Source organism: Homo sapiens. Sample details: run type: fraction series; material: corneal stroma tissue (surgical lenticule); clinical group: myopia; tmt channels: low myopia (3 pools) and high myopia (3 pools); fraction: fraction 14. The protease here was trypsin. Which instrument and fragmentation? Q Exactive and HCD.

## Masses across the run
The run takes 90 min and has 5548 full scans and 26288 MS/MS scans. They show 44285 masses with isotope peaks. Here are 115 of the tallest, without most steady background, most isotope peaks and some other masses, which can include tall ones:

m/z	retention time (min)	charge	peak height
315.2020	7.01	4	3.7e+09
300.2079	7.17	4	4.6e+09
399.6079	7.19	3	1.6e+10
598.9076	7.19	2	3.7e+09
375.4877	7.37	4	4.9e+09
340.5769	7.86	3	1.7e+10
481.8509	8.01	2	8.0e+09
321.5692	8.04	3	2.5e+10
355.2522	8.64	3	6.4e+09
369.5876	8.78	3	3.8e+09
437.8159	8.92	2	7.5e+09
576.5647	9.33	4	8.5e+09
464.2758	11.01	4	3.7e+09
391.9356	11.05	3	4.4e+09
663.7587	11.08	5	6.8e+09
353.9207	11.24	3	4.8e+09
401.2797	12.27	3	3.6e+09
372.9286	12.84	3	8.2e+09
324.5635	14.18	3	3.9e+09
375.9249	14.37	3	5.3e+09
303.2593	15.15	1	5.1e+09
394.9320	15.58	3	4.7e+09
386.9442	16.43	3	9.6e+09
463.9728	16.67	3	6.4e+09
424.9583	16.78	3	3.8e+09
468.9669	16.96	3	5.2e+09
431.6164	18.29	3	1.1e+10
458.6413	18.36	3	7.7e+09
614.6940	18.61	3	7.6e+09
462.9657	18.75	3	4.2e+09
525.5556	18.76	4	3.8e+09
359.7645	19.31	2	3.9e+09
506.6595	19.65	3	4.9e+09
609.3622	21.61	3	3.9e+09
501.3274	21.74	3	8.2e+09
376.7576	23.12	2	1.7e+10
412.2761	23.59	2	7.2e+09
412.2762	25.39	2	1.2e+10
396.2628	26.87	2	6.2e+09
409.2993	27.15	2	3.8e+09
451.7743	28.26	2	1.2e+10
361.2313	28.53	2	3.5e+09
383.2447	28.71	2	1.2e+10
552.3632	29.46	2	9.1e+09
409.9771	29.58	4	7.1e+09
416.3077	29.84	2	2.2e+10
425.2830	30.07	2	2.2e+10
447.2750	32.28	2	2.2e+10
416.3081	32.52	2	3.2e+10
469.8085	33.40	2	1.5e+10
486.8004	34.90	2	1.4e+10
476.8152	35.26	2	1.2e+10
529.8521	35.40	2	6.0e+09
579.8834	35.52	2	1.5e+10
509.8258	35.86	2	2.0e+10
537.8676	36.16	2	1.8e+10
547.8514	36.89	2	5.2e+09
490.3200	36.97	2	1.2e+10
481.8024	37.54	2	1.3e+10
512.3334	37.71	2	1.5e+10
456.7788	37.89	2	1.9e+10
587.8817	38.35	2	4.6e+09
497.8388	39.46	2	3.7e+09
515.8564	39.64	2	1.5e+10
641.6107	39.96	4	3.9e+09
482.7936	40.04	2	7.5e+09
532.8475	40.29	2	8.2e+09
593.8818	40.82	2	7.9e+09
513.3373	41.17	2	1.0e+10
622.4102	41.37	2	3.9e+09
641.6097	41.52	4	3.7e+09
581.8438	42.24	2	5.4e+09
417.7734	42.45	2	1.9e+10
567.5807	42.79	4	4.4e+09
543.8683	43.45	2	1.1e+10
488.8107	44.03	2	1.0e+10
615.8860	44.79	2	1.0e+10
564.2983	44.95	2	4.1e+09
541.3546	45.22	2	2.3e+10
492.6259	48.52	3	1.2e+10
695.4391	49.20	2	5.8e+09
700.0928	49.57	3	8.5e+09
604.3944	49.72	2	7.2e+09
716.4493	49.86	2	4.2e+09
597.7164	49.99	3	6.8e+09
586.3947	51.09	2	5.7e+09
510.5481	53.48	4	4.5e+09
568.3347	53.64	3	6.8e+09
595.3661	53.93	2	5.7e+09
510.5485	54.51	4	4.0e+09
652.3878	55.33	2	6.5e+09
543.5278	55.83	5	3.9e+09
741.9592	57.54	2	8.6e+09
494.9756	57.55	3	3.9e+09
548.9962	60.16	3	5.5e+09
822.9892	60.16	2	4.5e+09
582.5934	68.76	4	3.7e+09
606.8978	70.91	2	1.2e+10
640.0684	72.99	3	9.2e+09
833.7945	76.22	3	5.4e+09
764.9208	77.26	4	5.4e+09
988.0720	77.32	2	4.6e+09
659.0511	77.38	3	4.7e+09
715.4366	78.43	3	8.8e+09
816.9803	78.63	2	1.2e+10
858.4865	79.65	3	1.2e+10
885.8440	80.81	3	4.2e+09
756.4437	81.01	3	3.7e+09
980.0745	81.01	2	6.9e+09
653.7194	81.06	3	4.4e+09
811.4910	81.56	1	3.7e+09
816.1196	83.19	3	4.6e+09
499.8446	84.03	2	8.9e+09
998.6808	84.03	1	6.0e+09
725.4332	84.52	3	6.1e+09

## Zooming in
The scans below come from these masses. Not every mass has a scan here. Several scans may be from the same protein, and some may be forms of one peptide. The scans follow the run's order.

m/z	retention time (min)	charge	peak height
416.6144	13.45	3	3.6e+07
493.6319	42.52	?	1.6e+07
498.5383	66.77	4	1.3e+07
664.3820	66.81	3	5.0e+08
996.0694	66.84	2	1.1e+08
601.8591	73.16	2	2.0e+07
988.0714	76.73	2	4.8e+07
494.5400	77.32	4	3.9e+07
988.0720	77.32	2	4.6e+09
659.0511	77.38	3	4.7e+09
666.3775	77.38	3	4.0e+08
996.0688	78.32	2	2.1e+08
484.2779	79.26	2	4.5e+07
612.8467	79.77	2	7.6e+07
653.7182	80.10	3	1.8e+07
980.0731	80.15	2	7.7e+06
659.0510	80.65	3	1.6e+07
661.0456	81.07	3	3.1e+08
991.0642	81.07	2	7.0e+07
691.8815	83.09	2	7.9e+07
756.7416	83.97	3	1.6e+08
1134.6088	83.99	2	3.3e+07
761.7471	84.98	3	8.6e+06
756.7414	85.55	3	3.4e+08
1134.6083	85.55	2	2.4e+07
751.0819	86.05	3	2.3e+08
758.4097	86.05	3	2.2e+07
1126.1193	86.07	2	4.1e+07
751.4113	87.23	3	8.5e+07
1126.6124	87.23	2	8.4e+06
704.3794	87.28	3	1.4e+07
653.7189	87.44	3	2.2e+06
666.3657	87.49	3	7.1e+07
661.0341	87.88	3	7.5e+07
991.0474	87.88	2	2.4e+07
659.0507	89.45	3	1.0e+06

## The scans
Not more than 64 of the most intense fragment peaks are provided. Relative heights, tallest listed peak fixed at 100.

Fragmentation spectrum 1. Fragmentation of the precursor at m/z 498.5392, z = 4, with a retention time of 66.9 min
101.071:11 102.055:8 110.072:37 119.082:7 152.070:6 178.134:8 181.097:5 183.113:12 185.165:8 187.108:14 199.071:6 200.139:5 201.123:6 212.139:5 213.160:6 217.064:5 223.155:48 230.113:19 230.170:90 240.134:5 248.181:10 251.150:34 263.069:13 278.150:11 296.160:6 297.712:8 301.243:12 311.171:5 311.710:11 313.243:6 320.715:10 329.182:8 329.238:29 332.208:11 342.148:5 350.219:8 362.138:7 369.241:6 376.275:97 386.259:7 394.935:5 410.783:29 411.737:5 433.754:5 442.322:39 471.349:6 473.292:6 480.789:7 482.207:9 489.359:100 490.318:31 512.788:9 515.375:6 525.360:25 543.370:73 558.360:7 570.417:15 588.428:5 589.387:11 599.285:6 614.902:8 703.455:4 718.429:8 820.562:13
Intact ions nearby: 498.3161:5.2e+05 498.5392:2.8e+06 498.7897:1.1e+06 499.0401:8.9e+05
Ranking:
* (tmt)-VLTPPM(ox)GTVM(ox)DVLK(tmt) [confident]
Protein: Transforming growth factor-beta-induced protein ig-h3 (TGFBI, Q15582)
Assignments:
  376.275 y1 +K(tmt)
  489.359 y2 +L
  588.428 y3 +V
  703.455 y4 +D
  329.238 b1 +(tmt)-V
  442.322 b2 +L
  543.370 b3 +T
  471.349 y2-H2O
  570.417 y3-H2O
  525.360 b3-H2O
  301.243 a1
  515.375 a3
  278.150 int. TPP-H2O
  296.160 int. TPP
  342.148 int. PPM(ox)
  362.138 int. VM(ox)D
  599.285 int. PPM(ox)GTV
  230.170 tag ion

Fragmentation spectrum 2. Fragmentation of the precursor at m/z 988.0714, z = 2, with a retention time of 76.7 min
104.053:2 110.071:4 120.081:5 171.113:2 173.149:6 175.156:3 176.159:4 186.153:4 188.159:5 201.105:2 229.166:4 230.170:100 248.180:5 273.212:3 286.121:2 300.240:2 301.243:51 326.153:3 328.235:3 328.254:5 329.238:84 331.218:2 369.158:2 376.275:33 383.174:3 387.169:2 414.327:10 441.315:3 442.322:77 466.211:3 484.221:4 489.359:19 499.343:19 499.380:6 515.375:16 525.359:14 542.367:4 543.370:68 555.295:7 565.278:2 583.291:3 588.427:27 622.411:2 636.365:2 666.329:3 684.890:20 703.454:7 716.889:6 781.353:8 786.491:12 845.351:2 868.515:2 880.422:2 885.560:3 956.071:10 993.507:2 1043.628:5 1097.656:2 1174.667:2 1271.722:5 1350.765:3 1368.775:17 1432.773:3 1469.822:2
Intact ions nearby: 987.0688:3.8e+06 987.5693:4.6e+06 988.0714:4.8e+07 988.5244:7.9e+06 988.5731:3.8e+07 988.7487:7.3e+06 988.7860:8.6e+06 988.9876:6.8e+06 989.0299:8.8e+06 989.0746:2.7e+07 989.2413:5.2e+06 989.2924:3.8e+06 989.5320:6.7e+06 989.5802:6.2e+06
Compared with scan 1, the neutral mass is about 16.00 Da lighter. Shared peaks include that scan's b1, b2, b3, y1, y2, y3 and y4.
Ranking:
* (tmt)-VLTPPMGTVM(ox)DVLK(tmt) [fairly confident]
* (tmt)-VLTPPM(ox)GTVMDVLK(tmt) [doubtful]
Protein: Transforming growth factor-beta-induced protein ig-h3 (TGFBI, Q15582)
Assignments for the first candidate:
  376.275 y1 +K(tmt)
  489.359 y2 +L
  588.427 y3 +V
  703.454 y4 +D
  1432.773 y11
  716.889 y11 2+
  329.238 b1 +(tmt)-V
  442.322 b2 +L
  543.370 b3 +T
  868.515 b6 +PPM
  786.491 y5-CH4SO
  885.560 y6-CH4SO
  1043.628 y8-CH4SO
  1174.667 y9-CH4SO
  1271.722 y10-CH4SO
  1368.775 y11-CH4SO
  684.890 y11-CH4SO 2+
  1469.822 y12-CH4SO
  525.359 b3-H2O
  622.411 b4-H2O
  301.243 a1
  414.327 a2
  515.375 a3
  956.071 precursor-CH4SO 2+
  286.121 int. PMG
  326.153 int. PPM
  383.174 int. PPMG
  387.169 int. PMGT
  484.221 int. PPMGT
  583.291 int. PPMGTV
  104.053 Imm-M
  230.170 tag ion

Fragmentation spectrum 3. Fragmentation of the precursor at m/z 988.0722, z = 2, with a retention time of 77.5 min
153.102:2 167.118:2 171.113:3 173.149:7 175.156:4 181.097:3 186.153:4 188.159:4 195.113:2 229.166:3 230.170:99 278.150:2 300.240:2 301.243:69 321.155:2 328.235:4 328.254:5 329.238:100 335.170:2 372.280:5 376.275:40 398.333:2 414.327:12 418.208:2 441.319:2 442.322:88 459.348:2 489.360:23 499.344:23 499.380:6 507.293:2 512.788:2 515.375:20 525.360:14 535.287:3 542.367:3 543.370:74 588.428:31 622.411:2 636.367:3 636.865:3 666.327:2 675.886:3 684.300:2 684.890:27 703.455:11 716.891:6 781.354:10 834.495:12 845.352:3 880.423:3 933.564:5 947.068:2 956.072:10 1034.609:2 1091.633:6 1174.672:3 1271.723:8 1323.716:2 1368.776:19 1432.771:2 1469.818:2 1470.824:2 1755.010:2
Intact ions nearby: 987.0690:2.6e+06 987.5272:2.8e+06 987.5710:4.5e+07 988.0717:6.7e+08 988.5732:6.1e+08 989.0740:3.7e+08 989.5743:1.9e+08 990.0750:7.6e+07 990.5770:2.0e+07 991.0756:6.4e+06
Same precursor as scan 2. A modification may sit on another residue here, which would move the fragments between the two sites. Shared peaks include scan 2's b2, b3, y1, y2, y3, y4, y11 and y11 2+.
Ranking:
* (tmt)-VLTPPM(ox)GTVMDVLK(tmt) [confident]
Protein: Transforming growth factor-beta-induced protein ig-h3 (TGFBI, Q15582)
Assignments:
  376.275 y1 +K(tmt)
  489.360 y2 +L
  588.428 y3 +V
  703.455 y4 +D
  834.495 y5 +M
  933.564 y6 +V
  1034.609 y7 +T
  1091.633 y8 +G
  1432.771 y11 +PPM(ox)
  716.891 y11 2+
  329.238 b1 +(tmt)-V
  442.322 b2 +L
  543.370 b3 +T
  1174.672 y9-CH4SO
  1271.723 y10-CH4SO
  1368.776 y11-CH4SO
  684.890 y11-CH4SO 2+
  1469.818 y12-CH4SO
  525.360 b3-H2O
  622.411 b4-H2O
  1323.716 b11-CH4SO
  301.243 a1
  414.327 a2
  515.375 a3
  956.072 precursor-CH4SO 2+
  167.118 int. PP-CO
  195.113 int. PP
  230.170 tag ion
  1470.824 y12-CH4SO 13C

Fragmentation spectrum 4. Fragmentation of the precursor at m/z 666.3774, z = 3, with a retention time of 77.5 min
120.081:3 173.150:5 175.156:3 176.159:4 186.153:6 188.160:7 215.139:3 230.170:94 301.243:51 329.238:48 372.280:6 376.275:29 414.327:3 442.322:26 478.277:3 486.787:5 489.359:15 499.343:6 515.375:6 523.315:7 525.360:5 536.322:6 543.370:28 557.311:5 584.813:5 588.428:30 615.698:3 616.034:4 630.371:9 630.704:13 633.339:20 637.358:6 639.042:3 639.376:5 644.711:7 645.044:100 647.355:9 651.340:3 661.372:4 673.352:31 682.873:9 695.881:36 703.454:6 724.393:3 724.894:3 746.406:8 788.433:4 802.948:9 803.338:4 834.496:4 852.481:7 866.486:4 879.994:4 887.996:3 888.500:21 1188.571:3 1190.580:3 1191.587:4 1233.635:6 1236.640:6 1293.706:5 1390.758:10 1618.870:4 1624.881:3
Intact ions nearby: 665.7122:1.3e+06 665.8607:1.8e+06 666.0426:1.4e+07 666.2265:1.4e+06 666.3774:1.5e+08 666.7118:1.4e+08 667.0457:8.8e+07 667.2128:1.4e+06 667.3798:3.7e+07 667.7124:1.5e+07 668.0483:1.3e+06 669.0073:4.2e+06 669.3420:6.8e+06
Ranking: no peptide assigned

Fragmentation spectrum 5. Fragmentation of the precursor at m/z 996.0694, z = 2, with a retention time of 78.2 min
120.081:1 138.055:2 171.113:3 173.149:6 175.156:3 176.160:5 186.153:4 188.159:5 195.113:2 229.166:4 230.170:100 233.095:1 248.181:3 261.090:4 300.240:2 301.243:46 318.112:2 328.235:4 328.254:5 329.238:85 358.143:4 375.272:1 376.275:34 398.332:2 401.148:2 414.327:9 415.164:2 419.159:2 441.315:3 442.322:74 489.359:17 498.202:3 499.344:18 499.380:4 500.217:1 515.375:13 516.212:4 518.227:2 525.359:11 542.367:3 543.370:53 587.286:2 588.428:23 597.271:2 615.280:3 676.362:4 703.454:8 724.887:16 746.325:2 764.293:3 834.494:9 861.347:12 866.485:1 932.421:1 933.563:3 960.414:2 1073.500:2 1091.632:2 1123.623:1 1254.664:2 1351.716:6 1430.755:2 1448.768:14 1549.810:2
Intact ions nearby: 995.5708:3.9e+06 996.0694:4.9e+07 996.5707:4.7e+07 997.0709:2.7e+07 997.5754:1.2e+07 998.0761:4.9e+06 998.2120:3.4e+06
Same neutral mass as scan 1, in a different charge state, but 11 min later. Recurring here: scan 1's b1, b2, b3, y1, y2, y3 and y4.
Ranking:
* (tmt)-VLTPPM(ox)GTVM(ox)DVLK(tmt) [tentative]
* (tmt)-VLTPP(ox)M(ox)GTVMDVLK(tmt) [tentative]
Protein: Transforming growth factor-beta-induced protein ig-h3 (TGFBI, Q15582)
Assignments for the first candidate:
  376.275 y1 +K(tmt)
  489.359 y2 +L
  588.428 y3 +V
  703.454 y4 +D
  1254.664 y9
  1351.716 y10 +P
  676.362 y10 2+
  1448.768 y11 +P
  724.887 y11 2+
  1549.810 y12 +T
  329.238 b1 +(tmt)-V
  442.322 b2 +L
  543.370 b3 +T
  1430.755 y11-H2O
  525.359 b3-H2O
  301.243 a1
  414.327 a2
  515.375 a3
  195.113 int. PP
  500.217 int. PPM(ox)GT
  230.170 tag ion

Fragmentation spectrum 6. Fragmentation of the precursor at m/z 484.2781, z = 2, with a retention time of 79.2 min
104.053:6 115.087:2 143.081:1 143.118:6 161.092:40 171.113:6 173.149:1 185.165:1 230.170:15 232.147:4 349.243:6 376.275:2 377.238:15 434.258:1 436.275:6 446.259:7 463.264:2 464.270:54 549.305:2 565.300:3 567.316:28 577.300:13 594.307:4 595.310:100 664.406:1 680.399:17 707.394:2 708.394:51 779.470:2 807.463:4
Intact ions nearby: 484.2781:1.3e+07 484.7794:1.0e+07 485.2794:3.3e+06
Ranking:
* (tmt)-FSMLVAA [fairly confident]
Protein: Transforming growth factor-beta-induced protein ig-h3 (TGFBI, Q15582)
Assignments:
  161.092 y2 +AA
  377.238 b1 +(tmt)-F
  464.270 b2 +S
  595.310 b3 +M
  708.394 b4 +L
  807.463 b5 +V
  143.081 y2-H2O
  446.259 b2-H2O
  577.300 b3-H2O
  349.243 a1
  436.275 a2
  567.316 a3
  680.399 a4
  779.470 a5
  143.118 int. VA-CO
  171.113 int. VA
  104.053 Imm-M
  230.170 tag ion

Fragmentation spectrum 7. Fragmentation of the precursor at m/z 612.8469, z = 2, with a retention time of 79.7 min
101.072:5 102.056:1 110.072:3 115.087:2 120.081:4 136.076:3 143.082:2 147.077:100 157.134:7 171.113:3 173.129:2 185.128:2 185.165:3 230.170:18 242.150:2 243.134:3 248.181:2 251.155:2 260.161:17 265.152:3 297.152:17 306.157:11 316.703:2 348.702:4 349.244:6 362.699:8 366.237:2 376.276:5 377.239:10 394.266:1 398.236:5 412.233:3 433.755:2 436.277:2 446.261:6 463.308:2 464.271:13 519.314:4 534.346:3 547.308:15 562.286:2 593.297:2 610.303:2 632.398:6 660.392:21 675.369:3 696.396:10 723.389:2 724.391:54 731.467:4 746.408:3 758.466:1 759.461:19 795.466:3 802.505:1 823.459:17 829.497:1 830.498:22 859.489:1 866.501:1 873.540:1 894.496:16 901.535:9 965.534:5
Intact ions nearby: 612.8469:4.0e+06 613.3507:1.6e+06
Relative to scan 6, the neutral mass is about 257.14 Da heavier. Shared peaks include that scan's b1 and b2. Shifted by that mass: scan 6's b4 to 965.534 (b7 here).
Ranking:
* (tmt)-FSM(ox)LVAAIQ [confident]
Protein: Transforming growth factor-beta-induced protein ig-h3 (TGFBI, Q15582)
Assignments:
  147.077 y1 +Q
  260.161 y2 +I
  377.239 b1 +(tmt)-F
  464.271 b2 +S
  724.391 b4 +M(ox)L
  823.459 b5 +V
  894.496 b6 +A
  965.534 b7 +A
  242.150 y2-H2O
  243.134 y2-NH3
  446.261 b2-H2O
  547.308 b3-CH4SO
  593.297 b3-H2O
  660.392 b4-CH4SO
  759.461 b5-CH4SO
  830.498 b6-CH4SO
  901.535 b7-CH4SO
  349.244 a1
  436.277 a2
  696.396 a4
  795.466 a5
  866.501 a6
  115.087 int. AA-CO
  143.082 int. AA
  157.134 int. AI-CO
  171.113 int. VA
  185.128 int. AI
  101.072 Imm-Q
  120.081 Imm-F
  230.170 tag ion

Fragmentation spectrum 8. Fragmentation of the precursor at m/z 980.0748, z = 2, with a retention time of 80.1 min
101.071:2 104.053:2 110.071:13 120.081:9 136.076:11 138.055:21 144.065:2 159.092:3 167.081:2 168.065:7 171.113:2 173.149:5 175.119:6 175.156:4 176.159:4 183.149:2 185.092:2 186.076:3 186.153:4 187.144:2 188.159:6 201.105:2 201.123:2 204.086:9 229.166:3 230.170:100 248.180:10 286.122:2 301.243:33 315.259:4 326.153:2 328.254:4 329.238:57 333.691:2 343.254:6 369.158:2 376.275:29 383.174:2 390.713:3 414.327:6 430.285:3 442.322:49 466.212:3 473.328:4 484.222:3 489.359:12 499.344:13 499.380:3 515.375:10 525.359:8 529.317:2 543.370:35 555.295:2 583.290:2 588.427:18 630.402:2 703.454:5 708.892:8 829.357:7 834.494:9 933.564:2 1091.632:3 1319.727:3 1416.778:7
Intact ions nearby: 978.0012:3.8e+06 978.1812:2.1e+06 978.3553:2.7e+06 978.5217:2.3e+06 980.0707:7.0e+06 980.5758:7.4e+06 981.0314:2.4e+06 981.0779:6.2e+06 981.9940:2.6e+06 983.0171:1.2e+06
Against scan 2, the neutral mass is about 15.99 Da lighter. Shared peaks include scan 2's b1, b2, b3, y1, y2, y3 and y4. Shifted by that mass, divided by the ion's charge: scan 2's y11 to 1416.778, y11 2+ to 708.892.
Ranking:
* (tmt)-VLTPPMGTVMDVLK(tmt) [confident]
Protein: Transforming growth factor-beta-induced protein ig-h3 (TGFBI, Q15582)
Assignments:
  376.275 y1 +K(tmt)
  489.359 y2 +L
  588.427 y3 +V
  703.454 y4 +D
  834.494 y5 +M
  933.564 y6 +V
  1091.632 y8 +GT
  1319.727 y10 +PM
  1416.778 y11 +P
  708.892 y11 2+
  329.238 b1 +(tmt)-V
  442.322 b2 +L
  543.370 b3 +T
  525.359 b3-H2O
  301.243 a1
  414.327 a2
  515.375 a3
  201.123 int. TV
  286.122 int. PMG
  326.153 int. PPM
  383.174 int. PPMG
  484.222 int. PPMGT
  583.290 int. PPMGTV
  104.053 Imm-M
  230.170 tag ion

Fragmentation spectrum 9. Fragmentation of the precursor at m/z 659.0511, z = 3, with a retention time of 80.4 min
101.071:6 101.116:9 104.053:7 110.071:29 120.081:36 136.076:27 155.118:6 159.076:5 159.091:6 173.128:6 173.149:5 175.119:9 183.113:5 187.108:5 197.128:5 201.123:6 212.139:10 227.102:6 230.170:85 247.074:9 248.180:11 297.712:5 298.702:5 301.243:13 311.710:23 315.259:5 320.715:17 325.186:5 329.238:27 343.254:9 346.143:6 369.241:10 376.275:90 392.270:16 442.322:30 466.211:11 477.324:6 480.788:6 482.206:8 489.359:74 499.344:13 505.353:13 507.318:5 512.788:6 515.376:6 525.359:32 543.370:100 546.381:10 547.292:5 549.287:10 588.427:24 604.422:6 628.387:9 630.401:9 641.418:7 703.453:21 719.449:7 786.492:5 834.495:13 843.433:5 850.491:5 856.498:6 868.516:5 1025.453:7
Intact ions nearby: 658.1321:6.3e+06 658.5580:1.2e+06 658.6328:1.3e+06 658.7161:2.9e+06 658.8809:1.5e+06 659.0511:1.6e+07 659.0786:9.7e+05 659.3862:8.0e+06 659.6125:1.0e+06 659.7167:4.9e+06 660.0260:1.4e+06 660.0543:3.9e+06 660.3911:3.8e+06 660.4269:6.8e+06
Same neutral mass as scan 3, at another charge, but 3 min later. A modification may sit on another residue here, which would move the fragments between the two sites. Shared peaks include that scan's b1, b2, b3, y1, y2, y3 and y4.
Ranking:
* (tmt)-VLTPPMGTVM(ox)DVLK(tmt) [leaning]
* (tmt)-VLTPPM(ox)GTVMDVLK(tmt) [doubtful]
Protein: Transforming growth factor-beta-induced protein ig-h3 (TGFBI, Q15582)
Assignments for the first candidate:
  376.275 y1 +K(tmt)
  489.359 y2 +L
  588.427 y3 +V
  703.453 y4 +D
  850.491 y5 +M(ox)
  329.238 b1 +(tmt)-V
  442.322 b2 +L
  543.370 b3 +T
  868.516 b6 +PPM
  786.492 y5-CH4SO
  525.359 b3-H2O
  301.243 a1
  515.376 a3
  159.076 int. GT
  173.128 int. TV-CO
  183.113 int. TV-H2O
  201.123 int. TV
  104.053 Imm-M
  230.170 tag ion

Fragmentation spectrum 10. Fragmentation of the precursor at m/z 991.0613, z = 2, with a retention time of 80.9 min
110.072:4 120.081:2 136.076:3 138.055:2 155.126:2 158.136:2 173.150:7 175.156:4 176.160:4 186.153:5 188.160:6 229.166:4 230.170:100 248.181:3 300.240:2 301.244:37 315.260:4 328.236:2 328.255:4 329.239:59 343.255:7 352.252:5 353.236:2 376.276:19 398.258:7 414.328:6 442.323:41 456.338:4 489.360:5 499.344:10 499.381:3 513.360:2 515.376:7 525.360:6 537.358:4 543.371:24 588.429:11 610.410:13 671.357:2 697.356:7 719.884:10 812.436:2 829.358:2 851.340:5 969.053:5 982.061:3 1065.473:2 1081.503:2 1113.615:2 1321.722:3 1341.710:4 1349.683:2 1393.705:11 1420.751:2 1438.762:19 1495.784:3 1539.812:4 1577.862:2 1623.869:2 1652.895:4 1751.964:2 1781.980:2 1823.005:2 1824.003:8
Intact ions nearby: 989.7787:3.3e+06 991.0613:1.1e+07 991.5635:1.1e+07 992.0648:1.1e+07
Compared with scan 8, this peptide measures about 21.97 Da heavier. The peaks in common include that scan's b1, b2, b3, y1, y2 and y3. Moved by the same mass, divided by the ion's charge: scan 8's y8 to 1113.615, y10 to 1341.710, y11 to 1438.762, y11 2+ to 719.884.
Ranking:
* (tmt)-VLTPPMGTVMDVLK(tmt) plus a sodium ion in place of a proton (+21.982 Da), site not determined [fairly confident]
Protein: Transforming growth factor-beta-induced protein ig-h3 (TGFBI, Q15582)
Assignments:
  376.276 y1 +K(tmt)
  489.360 y2 +L
  588.429 y3 +V
  1113.615 y8
  1341.710 y10 +PM
  671.357 y10 2+
  1438.762 y11 +P
  719.884 y11 2+
  1539.812 y12 +T
  1652.895 y13 +L
  329.239 b1 +(tmt)-V
  442.323 b2 +L
  543.371 b3 +T
  1393.705 b11
  1420.751 y11-H2O
  525.360 b3-H2O
  301.244 a1
  414.328 a2
  515.376 a3
  982.061 precursor-H2O 2+
  230.170 tag ion

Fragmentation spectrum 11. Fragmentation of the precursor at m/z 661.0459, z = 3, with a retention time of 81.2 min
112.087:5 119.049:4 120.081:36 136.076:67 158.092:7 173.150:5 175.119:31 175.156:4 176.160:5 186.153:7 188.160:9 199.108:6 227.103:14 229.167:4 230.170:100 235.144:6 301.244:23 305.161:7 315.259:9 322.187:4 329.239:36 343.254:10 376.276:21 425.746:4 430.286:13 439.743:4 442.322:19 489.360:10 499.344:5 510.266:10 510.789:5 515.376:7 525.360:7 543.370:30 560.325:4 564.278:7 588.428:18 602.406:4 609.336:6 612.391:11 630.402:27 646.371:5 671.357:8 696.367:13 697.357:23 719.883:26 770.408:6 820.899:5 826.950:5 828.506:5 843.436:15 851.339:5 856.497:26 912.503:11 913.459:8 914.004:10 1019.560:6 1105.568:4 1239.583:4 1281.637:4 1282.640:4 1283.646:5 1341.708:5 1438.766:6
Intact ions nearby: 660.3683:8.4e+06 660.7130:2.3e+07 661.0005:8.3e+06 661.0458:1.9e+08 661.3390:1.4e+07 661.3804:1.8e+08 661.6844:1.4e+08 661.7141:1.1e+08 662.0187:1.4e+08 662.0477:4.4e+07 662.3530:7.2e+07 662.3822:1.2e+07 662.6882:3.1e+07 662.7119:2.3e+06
Same neutral mass as scan 10, at another charge and at about the same time. Shared peaks include scan 10's b3, y1, y2, y3, y10, y10 2+, y11 and y11 2+.
Ranking:
* (tmt)-VLTPPMGTVMDVLK(tmt) with a sodium ion in place of a proton (+21.982 Da); the site is not settled [fairly confident]
Protein: Transforming growth factor-beta-induced protein ig-h3 (TGFBI, Q15582)
Assignments:
  376.276 y1 +K(tmt)
  489.360 y2 +L
  588.428 y3 +V
  1341.708 y10
  671.357 y10 2+
  1438.766 y11 +P
  719.883 y11 2+
  770.408 y12 2+ +T
  826.950 y13 2+ +L
  329.239 b1 +(tmt)-V
  442.322 b2 +L
  543.370 b3 +T
  525.360 b3-H2O
  301.244 a1
  515.376 a3
  230.170 tag ion

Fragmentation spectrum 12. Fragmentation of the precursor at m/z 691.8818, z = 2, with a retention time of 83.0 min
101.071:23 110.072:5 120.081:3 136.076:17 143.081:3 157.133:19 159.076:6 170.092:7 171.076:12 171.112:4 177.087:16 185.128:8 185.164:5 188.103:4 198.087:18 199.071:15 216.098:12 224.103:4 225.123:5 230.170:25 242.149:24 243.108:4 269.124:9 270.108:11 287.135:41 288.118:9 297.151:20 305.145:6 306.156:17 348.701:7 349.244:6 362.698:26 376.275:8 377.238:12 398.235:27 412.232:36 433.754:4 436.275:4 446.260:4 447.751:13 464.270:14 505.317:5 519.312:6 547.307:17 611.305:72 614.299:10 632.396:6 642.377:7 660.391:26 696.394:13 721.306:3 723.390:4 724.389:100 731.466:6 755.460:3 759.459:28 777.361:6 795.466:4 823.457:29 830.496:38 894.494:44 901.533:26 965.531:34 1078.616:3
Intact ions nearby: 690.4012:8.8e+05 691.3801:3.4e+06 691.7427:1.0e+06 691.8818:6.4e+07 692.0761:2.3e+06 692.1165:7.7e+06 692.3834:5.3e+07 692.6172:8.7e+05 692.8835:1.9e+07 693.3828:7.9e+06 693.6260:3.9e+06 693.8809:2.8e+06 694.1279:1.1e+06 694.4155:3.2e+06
Relative to scan 7, the neutral mass is about 158.07 Da heavier. The peaks in common include scan 7's b1, b2, b4, b5, b6 and b7. Moved by the same mass: scan 7's y1 to 305.145 (y3 here).
Ranking:
* (tmt)-FSM(ox)LVAAIQSA [confident]
Protein: Transforming growth factor-beta-induced protein ig-h3 (TGFBI, Q15582)
Assignments:
  177.087 y2 +SA
  305.145 y3 +Q
  377.238 b1 +(tmt)-F
  464.270 b2 +S
  611.305 b3 +M(ox)
  724.389 b4 +L
  823.457 b5 +V
  894.494 b6 +A
  965.531 b7 +A
  1078.616 b8 +I
  159.076 y2-H2O
  287.135 y3-H2O
  288.118 y3-NH3
  446.260 b2-H2O
  547.307 b3-CH4SO
  660.391 b4-CH4SO
  759.459 b5-CH4SO
  830.496 b6-CH4SO
  901.533 b7-CH4SO
  349.244 a1
  436.275 a2
  696.394 a4
  795.466 a5
  143.081 int. AA
  157.133 int. AI-CO
  171.112 int. VA
  185.128 int. AI
  188.103 int. QS-CO
  198.087 int. QS-H2O
  216.098 int. QS
  242.149 int. IQ
  101.071 Imm-Q
  120.081 Imm-F
  230.170 tag ion

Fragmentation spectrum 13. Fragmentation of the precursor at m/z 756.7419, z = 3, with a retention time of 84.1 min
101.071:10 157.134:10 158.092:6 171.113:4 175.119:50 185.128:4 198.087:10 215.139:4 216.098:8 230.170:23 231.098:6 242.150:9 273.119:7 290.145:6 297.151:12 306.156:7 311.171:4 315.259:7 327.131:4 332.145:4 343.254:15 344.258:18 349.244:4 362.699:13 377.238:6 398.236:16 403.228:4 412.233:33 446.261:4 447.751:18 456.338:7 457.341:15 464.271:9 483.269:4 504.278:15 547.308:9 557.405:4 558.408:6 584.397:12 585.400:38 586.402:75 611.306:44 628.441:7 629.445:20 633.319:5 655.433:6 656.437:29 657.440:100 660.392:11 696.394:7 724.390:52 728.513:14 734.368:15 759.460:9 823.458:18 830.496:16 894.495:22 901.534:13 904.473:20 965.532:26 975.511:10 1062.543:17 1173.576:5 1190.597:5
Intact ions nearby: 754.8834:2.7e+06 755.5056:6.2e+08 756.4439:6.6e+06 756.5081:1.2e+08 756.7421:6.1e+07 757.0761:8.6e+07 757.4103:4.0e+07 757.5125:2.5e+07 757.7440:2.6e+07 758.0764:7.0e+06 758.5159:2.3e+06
Against scan 12, this peptide measures about 885.45 Da heavier. The peaks in common include scan 12's b1, b2, b3, b4, b5, b6 and b7. Shifted by that mass: scan 12's y2 to 1062.543 (y10 here), y3 to 1190.597 (y11 here).
Ranking:
* (tmt)-FSM(ox)LVAAIQSAGLTETLN(deam)R [confident]
Protein: Transforming growth factor-beta-induced protein ig-h3 (TGFBI, Q15582)
Assignments:
  175.119 y1 +R
  290.145 y2 +N(deam)
  403.228 y3 +L
  504.278 y4 +T
  633.319 y5 +E
  734.368 y6 +T
  904.473 y8 +GL
  975.511 y9 +A
  1062.543 y10 +S
  1190.597 y11 +Q
  377.238 b1 +(tmt)-F
  464.271 b2 +S
  611.306 b3 +M(ox)
  724.390 b4 +L
  823.458 b5 +V
  894.495 b6 +A
  965.532 b7 +A
  158.092 y1-NH3
  273.119 y2-NH3
  1173.576 y11-NH3
  446.261 b2-H2O
  547.308 b3-CH4SO
  660.392 b4-CH4SO
  759.460 b5-CH4SO
  830.496 b6-CH4SO
  901.534 b7-CH4SO
  349.244 a1
  696.394 a4
  198.087 int. SAG-H2O
  216.098 int. SAG
  242.150 int. VAA
  332.145 int. TET
  101.071 Imm-Q
  230.170 tag ion

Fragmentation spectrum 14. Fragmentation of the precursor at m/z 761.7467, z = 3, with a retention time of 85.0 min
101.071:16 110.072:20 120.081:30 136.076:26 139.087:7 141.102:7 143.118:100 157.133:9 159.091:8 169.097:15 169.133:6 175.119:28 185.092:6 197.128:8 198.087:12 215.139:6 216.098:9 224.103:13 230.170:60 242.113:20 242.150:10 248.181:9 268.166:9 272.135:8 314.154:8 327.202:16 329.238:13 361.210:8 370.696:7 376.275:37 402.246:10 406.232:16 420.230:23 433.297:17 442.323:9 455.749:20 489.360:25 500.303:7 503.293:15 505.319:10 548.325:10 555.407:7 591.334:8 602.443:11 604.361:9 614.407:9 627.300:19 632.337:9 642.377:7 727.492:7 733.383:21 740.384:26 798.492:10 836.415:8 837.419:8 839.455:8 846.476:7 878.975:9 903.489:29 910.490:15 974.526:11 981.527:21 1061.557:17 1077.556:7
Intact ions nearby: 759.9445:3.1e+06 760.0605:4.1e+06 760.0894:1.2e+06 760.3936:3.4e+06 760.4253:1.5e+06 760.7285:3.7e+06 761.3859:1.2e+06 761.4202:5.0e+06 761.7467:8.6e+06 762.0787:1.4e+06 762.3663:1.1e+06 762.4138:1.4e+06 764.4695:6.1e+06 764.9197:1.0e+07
Ranking:
* (tmt)-FSM(diox)LVAAIQSAGLTETLNR [fairly confident]
Protein: Transforming growth factor-beta-induced protein ig-h3 (TGFBI, Q15582)
Assignments:
  175.119 y1 +R
  402.246 y3 +LN
  503.293 y4 +T
  632.337 y5 +E
  733.383 y6 +T
  903.489 y8 +GL
  974.526 y9 +A
  1061.557 y10 +S
  627.300 b3 +(tmt)-FSM(diox)
  740.384 b4 +L
  839.455 b5 +V
  910.490 b6 +A
  981.527 b7 +A
  272.135 y2-NH3
  198.087 int. SAG-H2O
  216.098 int. SAG
  242.150 int. VAA
  101.071 Imm-Q
  120.081 Imm-F
  230.170 tag ion

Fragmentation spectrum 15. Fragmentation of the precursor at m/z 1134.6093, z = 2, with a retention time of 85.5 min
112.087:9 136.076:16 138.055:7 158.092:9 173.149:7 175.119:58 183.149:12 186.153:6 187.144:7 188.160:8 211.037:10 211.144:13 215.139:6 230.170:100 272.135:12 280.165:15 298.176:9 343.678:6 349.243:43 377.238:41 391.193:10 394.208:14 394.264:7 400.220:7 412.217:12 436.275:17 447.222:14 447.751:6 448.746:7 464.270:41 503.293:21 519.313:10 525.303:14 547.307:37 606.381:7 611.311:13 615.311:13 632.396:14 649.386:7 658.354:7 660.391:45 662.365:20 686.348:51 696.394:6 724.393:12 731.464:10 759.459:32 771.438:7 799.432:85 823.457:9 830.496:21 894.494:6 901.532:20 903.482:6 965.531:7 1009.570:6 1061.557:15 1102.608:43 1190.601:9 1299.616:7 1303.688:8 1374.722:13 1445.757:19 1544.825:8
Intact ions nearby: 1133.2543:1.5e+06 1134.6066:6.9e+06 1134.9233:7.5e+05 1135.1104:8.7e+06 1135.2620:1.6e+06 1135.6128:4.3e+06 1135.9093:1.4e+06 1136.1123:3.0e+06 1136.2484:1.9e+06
The same neutral mass as scan 13, in a different charge state. A modification may sit on another residue here, which would move the fragments between the two sites. The peaks in common include that scan's b2, b3, b4, b5, b6, b7, y1 and y11.
Ranking:
* (tmt)-FSM(ox)LVAAIQ(deam)SAGLTETLNR [confident]
Protein: Transforming growth factor-beta-induced protein ig-h3 (TGFBI, Q15582)
Assignments:
  175.119 y1 +R
  503.293 y4 +TLN
  903.482 y8
  1061.557 y10 +SA
  1190.601 y11 +Q(deam)
  1303.688 y12 +I
  1374.722 y13 +A
  1445.757 y14 +A
  1544.825 y15 +V
  377.238 b1 +(tmt)-F
  464.270 b2 +S
  611.311 b3 +M(ox)
  724.393 b4 +L
  823.457 b5 +V
  894.494 b6 +A
  965.531 b7 +A
  158.092 y1-NH3
  272.135 y2-NH3
  615.311 y5-NH3
  547.307 b3-CH4SO
  660.391 b4-CH4SO
  759.459 b5-CH4SO
  830.496 b6-CH4SO
  901.532 b7-CH4SO
  349.243 a1
  436.275 a2
  696.394 a4
  1102.608 precursor-CH4SO 2+
  112.087 Imm-R-NH3
  230.170 tag ion

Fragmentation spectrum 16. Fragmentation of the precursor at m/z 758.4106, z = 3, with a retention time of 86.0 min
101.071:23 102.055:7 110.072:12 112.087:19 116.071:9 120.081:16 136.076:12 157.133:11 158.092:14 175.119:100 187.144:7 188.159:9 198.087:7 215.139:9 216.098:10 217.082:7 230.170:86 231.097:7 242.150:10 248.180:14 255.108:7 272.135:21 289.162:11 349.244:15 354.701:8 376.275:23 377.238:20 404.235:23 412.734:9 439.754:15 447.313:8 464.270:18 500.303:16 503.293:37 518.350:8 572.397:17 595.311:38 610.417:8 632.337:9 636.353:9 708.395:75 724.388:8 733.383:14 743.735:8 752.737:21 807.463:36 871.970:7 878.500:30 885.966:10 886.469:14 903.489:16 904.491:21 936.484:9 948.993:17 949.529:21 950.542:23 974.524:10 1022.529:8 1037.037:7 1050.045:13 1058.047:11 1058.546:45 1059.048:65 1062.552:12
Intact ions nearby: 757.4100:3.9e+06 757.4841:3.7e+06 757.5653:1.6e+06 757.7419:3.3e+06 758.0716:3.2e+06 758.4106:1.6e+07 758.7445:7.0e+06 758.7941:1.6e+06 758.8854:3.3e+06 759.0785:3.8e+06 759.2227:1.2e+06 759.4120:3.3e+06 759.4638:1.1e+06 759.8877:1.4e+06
Ranking: unidentified

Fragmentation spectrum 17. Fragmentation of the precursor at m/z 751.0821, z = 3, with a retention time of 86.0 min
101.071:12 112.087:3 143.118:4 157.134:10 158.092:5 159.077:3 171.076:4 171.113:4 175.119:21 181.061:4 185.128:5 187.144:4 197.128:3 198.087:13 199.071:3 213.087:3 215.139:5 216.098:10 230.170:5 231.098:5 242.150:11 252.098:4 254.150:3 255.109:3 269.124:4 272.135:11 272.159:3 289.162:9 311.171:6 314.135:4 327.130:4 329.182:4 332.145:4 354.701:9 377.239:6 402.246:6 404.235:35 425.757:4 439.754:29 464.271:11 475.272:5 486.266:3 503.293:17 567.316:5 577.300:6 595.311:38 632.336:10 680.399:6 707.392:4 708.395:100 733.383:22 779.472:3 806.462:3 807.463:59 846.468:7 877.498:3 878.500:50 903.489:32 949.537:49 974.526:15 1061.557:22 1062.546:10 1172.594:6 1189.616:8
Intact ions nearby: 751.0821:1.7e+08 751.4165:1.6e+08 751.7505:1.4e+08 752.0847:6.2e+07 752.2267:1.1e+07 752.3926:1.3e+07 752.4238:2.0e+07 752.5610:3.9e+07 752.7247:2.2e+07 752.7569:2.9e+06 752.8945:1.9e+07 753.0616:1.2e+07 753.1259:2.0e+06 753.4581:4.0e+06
Against scan 14, the neutral mass is about 31.99 Da lighter. Recurring here: scan 14's y1, y3, y4, y5, y6, y8, y9 and y10. Moved by the same mass: scan 14's b3 to 595.311, b4 to 708.395, b5 to 807.463, b6 to 878.500, b7 to 949.537.
Ranking:
* (tmt)-FSMLVAAIQSAGLTETLNR [confident]
Protein: Transforming growth factor-beta-induced protein ig-h3 (TGFBI, Q15582)
Assignments:
  175.119 y1 +R
  289.162 y2 +N
  402.246 y3 +L
  503.293 y4 +T
  632.336 y5 +E
  733.383 y6 +T
  846.468 y7 +L
  903.489 y8 +G
  974.526 y9 +A
  1061.557 y10 +S
  1189.616 y11 +Q
  377.239 b1 +(tmt)-F
  464.271 b2 +S
  595.311 b3 +M
  708.395 b4 +L
  807.463 b5 +V
  878.500 b6 +A
  949.537 b7 +A
  158.092 y1-NH3
  272.135 y2-NH3
  486.266 y4-NH3
  1172.594 y11-NH3
  577.300 b3-H2O
  567.316 a3
  680.399 a4
  779.472 a5
  143.118 int. VA-CO
  157.134 int. AI-CO
  159.077 int. SA
  171.113 int. VA
  185.128 int. AI
  187.144 int. LT-CO
  197.128 int. LT-H2O
  198.087 int. QS-H2O
  213.087 int. TE-H2O
  215.139 int. LT
  216.098 int. QS
  231.098 int. TE
  242.150 int. IQ
  254.150 int. GLT-H2O
  272.159 int. GLT
  311.171 int. IQS-H2O
  314.135 int. TET-H2O
  329.182 int. IQS
  332.145 int. TET
  101.071 Imm-Q
  112.087 Imm-R-NH3
  230.170 tag ion

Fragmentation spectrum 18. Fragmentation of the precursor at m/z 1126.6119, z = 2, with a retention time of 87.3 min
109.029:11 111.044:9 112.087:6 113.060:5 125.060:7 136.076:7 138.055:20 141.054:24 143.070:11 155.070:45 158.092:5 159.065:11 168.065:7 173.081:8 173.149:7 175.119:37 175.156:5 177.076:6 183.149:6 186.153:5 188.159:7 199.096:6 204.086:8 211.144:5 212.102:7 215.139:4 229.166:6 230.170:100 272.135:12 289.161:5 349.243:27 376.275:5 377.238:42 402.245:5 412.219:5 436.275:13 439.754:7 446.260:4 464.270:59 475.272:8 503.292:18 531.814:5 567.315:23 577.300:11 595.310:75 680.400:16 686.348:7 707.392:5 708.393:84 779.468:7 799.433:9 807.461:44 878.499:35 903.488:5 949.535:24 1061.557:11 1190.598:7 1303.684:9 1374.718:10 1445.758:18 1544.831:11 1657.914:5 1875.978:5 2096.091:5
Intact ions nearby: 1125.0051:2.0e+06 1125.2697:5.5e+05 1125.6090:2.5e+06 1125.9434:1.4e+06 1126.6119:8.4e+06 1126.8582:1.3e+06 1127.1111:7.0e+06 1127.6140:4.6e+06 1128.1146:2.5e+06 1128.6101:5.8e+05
Against scan 17, the neutral mass is about 0.98 Da heavier. The peaks in common include scan 17's b6, b7, y1, y2, y3, y4, y8 and y10. Shifted by that mass: scan 17's y11 to 1190.598.
Ranking:
* (tmt)-FSMLVAAIQ(deam)SAGLTETLNR [confident]
Protein: Transforming growth factor-beta-induced protein ig-h3 (TGFBI, Q15582)
Assignments:
  175.119 y1 +R
  289.161 y2 +N
  402.245 y3 +L
  503.292 y4 +T
  903.488 y8
  1061.557 y10 +SA
  1190.598 y11 +Q(deam)
  1303.684 y12 +I
  1374.718 y13 +A
  1445.758 y14 +A
  1544.831 y15 +V
  1657.914 y16 +L
  1875.978 y18 +SM
  377.238 b1 +(tmt)-F
  464.270 b2 +S
  595.310 b3 +M
  708.393 b4 +L
  807.461 b5 +V
  878.499 b6 +A
  949.535 b7 +A
  158.092 y1-NH3
  272.135 y2-NH3
  446.260 b2-H2O
  577.300 b3-H2O
  349.243 a1
  436.275 a2
  567.315 a3
  680.400 a4
  779.468 a5
  215.139 int. LT
  112.087 Imm-R-NH3
  230.170 tag ion

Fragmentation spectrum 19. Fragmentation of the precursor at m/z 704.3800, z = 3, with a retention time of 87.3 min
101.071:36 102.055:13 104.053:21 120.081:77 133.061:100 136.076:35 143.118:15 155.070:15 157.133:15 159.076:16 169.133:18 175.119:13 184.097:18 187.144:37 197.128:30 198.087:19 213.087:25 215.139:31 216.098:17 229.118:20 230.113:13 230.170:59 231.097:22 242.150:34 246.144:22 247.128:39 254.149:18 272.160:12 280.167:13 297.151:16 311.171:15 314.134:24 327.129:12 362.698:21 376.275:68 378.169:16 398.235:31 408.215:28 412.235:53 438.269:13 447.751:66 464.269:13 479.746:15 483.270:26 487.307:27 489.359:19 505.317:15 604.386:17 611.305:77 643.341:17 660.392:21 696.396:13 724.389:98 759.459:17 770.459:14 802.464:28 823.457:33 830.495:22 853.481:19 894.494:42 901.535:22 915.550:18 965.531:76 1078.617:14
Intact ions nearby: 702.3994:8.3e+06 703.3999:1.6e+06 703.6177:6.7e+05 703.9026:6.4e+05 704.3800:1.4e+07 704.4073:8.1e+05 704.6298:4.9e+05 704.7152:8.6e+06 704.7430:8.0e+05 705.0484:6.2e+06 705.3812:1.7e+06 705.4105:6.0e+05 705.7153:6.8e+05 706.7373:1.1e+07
Compared with scan 12, the neutral mass is about 728.37 Da heavier. Shared peaks include scan 12's b2, b3, b4, b5, b6, b7 and b8.
Ranking:
* (tmt)-FSM(ox)LVAAIQSAGLTETLN [confident]
Protein: Transforming growth factor-beta-induced protein ig-h3 (TGFBI, Q15582)
Assignments:
  133.061 y1 +N
  246.144 y2 +L
  464.269 b2 +(tmt)-FS
  611.305 b3 +M(ox)
  724.389 b4 +L
  823.457 b5 +V
  894.494 b6 +A
  965.531 b7 +A
  1078.617 b8 +I
  229.118 y2-NH3
  660.392 b4-CH4SO
  759.459 b5-CH4SO
  830.495 b6-CH4SO
  901.535 b7-CH4SO
  696.396 a4
  198.087 int. SAG-H2O
  216.098 int. SAG
  242.150 int. VAA
  254.149 int. GLT-H2O
  272.160 int. GLT
  101.071 Imm-Q
  102.055 Imm-E
  104.053 Imm-M
  120.081 Imm-F
  230.170 tag ion

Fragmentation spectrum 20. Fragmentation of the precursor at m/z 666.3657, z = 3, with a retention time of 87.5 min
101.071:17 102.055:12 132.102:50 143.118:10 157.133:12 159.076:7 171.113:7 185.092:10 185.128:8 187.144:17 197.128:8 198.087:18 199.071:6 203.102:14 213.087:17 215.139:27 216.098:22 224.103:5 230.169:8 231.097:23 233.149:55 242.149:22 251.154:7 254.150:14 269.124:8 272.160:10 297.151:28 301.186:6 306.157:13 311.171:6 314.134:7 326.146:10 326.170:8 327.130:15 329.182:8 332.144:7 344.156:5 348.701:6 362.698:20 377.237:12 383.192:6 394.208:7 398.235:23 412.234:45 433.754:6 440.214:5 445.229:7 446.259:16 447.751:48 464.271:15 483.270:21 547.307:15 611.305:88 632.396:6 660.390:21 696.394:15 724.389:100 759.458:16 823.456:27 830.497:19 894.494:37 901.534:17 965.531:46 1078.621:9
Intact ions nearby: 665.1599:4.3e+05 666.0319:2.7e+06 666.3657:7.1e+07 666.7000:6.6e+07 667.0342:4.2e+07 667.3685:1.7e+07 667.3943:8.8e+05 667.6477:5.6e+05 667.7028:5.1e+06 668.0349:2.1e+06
Compared with scan 19, the neutral mass is about 114.04 Da lighter. Shared peaks include scan 19's b2, b3, b4, b5, b6, b7 and b8. Shifted by that mass: scan 19's y2 to 132.102 (y1 here).
Ranking:
* (tmt)-FSM(ox)LVAAIQSAGLTETL [confident]
Protein: Transforming growth factor-beta-induced protein ig-h3 (TGFBI, Q15582)
Assignments:
  132.102 y1 +L
  233.149 y2 +T
  377.237 b1 +(tmt)-F
  464.271 b2 +S
  611.305 b3 +M(ox)
  724.389 b4 +L
  823.456 b5 +V
  894.494 b6 +A
  965.531 b7 +A
  1078.621 b8 +I
  215.139 y2-H2O
  445.229 y4-H2O
  446.259 b2-H2O
  547.307 b3-CH4SO
  660.390 b4-CH4SO
  759.458 b5-CH4SO
  830.497 b6-CH4SO
  901.534 b7-CH4SO
  696.394 a4
  143.118 int. VA-CO
  157.133 int. AI-CO
  159.076 int. SA
  171.113 int. VA
  185.128 int. AI
  198.087 int. QS-H2O
  203.102 int. TE-CO
  213.087 int. TE-H2O
  216.098 int. QS
  231.097 int. TE
  242.149 int. IQ
  254.150 int. GLT-H2O
  272.160 int. GLT
  311.171 int. IQS-H2O
  314.134 int. TET-H2O
  329.182 int. IQS
  332.144 int. TET
  344.156 int. QSAG
  101.071 Imm-Q
  102.055 Imm-E
  230.169 tag ion

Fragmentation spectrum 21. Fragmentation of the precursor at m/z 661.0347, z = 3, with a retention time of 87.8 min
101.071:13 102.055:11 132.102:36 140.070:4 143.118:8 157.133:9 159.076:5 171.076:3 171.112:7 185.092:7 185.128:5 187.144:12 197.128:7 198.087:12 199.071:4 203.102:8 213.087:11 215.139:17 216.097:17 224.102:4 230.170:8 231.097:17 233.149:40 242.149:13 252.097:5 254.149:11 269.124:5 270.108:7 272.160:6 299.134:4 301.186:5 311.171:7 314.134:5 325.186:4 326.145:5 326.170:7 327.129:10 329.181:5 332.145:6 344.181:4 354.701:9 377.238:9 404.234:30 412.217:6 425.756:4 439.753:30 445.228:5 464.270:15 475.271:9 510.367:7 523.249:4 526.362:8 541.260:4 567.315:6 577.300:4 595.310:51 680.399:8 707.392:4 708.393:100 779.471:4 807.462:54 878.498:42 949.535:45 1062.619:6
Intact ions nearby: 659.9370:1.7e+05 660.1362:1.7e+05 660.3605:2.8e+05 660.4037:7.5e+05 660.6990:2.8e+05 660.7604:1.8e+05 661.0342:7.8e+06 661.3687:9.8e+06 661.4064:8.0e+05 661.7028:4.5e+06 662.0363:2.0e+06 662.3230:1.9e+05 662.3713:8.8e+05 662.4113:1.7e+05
Compared with scan 20, this peptide measures about 15.99 Da lighter. Recurring here: scan 20's b1, b2, y1 and y2. Moved by the same mass: scan 20's b3 to 595.310, b4 to 708.393, b5 to 807.462, b6 to 878.498, b7 to 949.535.
Ranking:
* (tmt)-FSMLVAAIQSAGLTETL [confident]
Protein: Transforming growth factor-beta-induced protein ig-h3 (TGFBI, Q15582)
Assignments:
  132.102 y1 +L
  233.149 y2 +T
  377.238 b1 +(tmt)-F
  464.270 b2 +S
  595.310 b3 +M
  708.393 b4 +L
  807.462 b5 +V
  878.498 b6 +A
  949.535 b7 +A
  1062.619 b8 +I
  215.139 y2-H2O
  344.181 y3-H2O
  445.228 y4-H2O
  577.300 b3-H2O
  567.315 a3
  680.399 a4
  779.471 a5
  143.118 int. VA-CO
  157.133 int. AI-CO
  159.076 int. SA
  171.112 int. VA
  185.128 int. AI
  198.087 int. QS-H2O
  203.102 int. TE-CO
  213.087 int. TE-H2O
  216.097 int. QS
  231.097 int. TE
  242.149 int. IQ
  254.149 int. GLT-H2O
  272.160 int. GLT
  311.171 int. IQS-H2O
  314.134 int. TET-H2O
  329.181 int. IQS
  332.145 int. TET
  101.071 Imm-Q
  102.055 Imm-E
  230.170 tag ion

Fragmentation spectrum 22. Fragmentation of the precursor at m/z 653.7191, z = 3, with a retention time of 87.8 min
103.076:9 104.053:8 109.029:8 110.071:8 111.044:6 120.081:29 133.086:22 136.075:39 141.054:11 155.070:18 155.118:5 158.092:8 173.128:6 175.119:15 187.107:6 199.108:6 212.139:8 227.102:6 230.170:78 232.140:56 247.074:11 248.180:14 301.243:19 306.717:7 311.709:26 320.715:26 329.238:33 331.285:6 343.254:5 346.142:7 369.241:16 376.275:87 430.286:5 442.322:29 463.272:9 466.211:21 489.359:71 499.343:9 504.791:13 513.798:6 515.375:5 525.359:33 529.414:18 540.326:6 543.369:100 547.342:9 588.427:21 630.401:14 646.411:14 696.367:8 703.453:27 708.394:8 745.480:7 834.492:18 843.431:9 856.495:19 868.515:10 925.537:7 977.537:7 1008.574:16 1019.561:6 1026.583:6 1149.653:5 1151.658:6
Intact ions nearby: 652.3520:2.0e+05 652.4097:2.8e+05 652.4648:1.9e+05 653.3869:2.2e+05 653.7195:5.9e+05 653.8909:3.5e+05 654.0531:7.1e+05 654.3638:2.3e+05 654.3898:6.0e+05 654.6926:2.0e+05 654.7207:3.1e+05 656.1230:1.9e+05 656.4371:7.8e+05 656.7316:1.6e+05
The same neutral mass as scan 8, at another charge, but 8 min later. Recurring here: that scan's b1, b2, b3, y1, y2, y3, y4 and y5.
Ranking:
* (tmt)-VLTPPMGTVMDVLK(tmt) [confident]
Protein: Transforming growth factor-beta-induced protein ig-h3 (TGFBI, Q15582)
Assignments:
  376.275 y1 +K(tmt)
  489.359 y2 +L
  588.427 y3 +V
  703.453 y4 +D
  834.492 y5 +M
  329.238 b1 +(tmt)-V
  442.322 b2 +L
  543.369 b3 +T
  868.515 b6 +PPM
  925.537 b7 +G
  1026.583 b8 +T
  525.359 b3-H2O
  1008.574 b8-H2O
  301.243 a1
  515.375 a3
  199.108 int. TP
  247.074 int. MD
  346.142 int. VMD
  104.053 Imm-M
  230.170 tag ion

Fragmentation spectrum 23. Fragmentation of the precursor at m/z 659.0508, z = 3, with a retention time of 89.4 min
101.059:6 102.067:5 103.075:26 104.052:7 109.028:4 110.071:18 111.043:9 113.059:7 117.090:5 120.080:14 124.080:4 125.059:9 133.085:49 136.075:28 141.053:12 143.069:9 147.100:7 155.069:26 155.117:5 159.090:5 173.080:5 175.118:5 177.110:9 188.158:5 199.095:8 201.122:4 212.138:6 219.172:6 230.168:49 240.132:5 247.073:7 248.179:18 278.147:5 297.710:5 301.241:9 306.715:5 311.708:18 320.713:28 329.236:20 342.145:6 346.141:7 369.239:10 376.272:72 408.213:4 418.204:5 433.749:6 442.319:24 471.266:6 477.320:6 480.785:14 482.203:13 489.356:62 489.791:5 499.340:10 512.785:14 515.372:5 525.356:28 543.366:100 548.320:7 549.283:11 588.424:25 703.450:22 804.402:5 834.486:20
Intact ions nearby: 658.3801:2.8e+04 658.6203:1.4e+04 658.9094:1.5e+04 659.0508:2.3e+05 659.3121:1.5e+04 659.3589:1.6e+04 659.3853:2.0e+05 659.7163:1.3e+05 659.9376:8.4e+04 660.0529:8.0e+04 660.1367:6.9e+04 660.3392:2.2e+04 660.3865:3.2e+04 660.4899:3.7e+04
The same neutral mass as scan 3, in a different charge state, but 12 min later. Shared peaks include that scan's b1, b2, b3, y1, y2, y3, y4 and y5.
Ranking:
* (tmt)-VLTPPM(ox)GTVMDVLK(tmt) [confident]
Protein: Transforming growth factor-beta-induced protein ig-h3 (TGFBI, Q15582)
Assignments:
  376.272 y1 +K(tmt)
  489.356 y2 +L
  588.424 y3 +V
  703.450 y4 +D
  834.486 y5 +M
  329.236 b1 +(tmt)-V
  442.319 b2 +L
  543.366 b3 +T
  525.356 b3-H2O
  301.241 a1
  515.372 a3
  201.122 int. TV
  247.073 int. MD
  342.145 int. PPM(ox)
  346.141 int. VMD
  104.052 Imm-M
  230.168 tag ion

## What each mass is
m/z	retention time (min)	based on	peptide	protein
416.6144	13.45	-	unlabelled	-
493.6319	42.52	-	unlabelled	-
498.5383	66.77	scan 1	(tmt)-VLTPPM(ox)GTVM(ox)DVLK(tmt)	TGFBI
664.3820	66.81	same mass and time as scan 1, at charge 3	(tmt)-VLTPPM(ox)GTVM(ox)DVLK(tmt)	TGFBI
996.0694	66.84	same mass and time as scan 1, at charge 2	(tmt)-VLTPPM(ox)GTVM(ox)DVLK(tmt)	TGFBI
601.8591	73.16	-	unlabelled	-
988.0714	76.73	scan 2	(tmt)-VLTPPMGTVM(ox)DVLK(tmt) (site uncertain)	TGFBI
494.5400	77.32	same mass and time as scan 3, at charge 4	(tmt)-VLTPPM(ox)GTVMDVLK(tmt)	TGFBI
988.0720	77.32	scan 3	(tmt)-VLTPPM(ox)GTVMDVLK(tmt)	TGFBI
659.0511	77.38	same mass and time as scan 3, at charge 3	(tmt)-VLTPPM(ox)GTVMDVLK(tmt)	TGFBI
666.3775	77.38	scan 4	unlabelled	-
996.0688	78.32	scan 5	(tmt)-VLTPPM(ox)GTVM(ox)DVLK(tmt) (site uncertain)	TGFBI
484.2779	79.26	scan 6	(tmt)-FSMLVAA	TGFBI
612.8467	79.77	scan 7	(tmt)-FSM(ox)LVAAIQ	TGFBI
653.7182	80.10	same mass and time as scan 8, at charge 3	(tmt)-VLTPPMGTVMDVLK(tmt)	TGFBI
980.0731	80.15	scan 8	(tmt)-VLTPPMGTVMDVLK(tmt)	TGFBI
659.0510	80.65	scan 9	(tmt)-VLTPPMGTVM(ox)DVLK(tmt) (site uncertain)	TGFBI
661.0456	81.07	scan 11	(tmt)-VLTPPMGTVMDVLK(tmt), carrying a sodium ion in place of a proton (+21.982 Da) at an undetermined site	TGFBI
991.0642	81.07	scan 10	(tmt)-VLTPPMGTVMDVLK(tmt) with a sodium ion in place of a proton (+21.982 Da); the site is not settled	TGFBI
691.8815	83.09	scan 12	(tmt)-FSM(ox)LVAAIQSA	TGFBI
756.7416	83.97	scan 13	(tmt)-FSM(ox)LVAAIQSAGLTETLN(deam)R	TGFBI
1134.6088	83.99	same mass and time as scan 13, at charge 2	(tmt)-FSM(ox)LVAAIQSAGLTETLN(deam)R	TGFBI
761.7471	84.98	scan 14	(tmt)-FSM(diox)LVAAIQSAGLTETLNR	TGFBI
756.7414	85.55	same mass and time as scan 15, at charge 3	(tmt)-FSM(ox)LVAAIQ(deam)SAGLTETLNR	TGFBI
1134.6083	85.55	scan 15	(tmt)-FSM(ox)LVAAIQ(deam)SAGLTETLNR	TGFBI
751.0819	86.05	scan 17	(tmt)-FSMLVAAIQSAGLTETLNR	TGFBI
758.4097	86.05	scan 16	unlabelled	-
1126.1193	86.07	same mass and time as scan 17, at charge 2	(tmt)-FSMLVAAIQSAGLTETLNR	TGFBI
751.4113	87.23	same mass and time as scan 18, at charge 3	(tmt)-FSMLVAAIQ(deam)SAGLTETLNR	TGFBI
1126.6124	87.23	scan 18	(tmt)-FSMLVAAIQ(deam)SAGLTETLNR	TGFBI
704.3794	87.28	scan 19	(tmt)-FSM(ox)LVAAIQSAGLTETLN	TGFBI
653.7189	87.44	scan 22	(tmt)-VLTPPMGTVMDVLK(tmt)	TGFBI
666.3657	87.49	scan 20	(tmt)-FSM(ox)LVAAIQSAGLTETL	TGFBI
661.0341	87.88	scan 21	(tmt)-FSMLVAAIQSAGLTETL	TGFBI
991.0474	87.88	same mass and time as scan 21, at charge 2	(tmt)-FSMLVAAIQSAGLTETL	TGFBI
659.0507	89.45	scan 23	(tmt)-VLTPPM(ox)GTVMDVLK(tmt)	TGFBI

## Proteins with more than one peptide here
- Scans 1, 2, 3, 5, 6, 7, 8, 9, 10, 11, 12, 13, 14, 15, 17, 18, 19, 20, 21, 22 and 23: 7 peptides of Transforming growth factor-beta-induced protein ig-h3 (TGFBI, Q15582). These scans cover residues 497-510 and 515-533 of its 683 residues.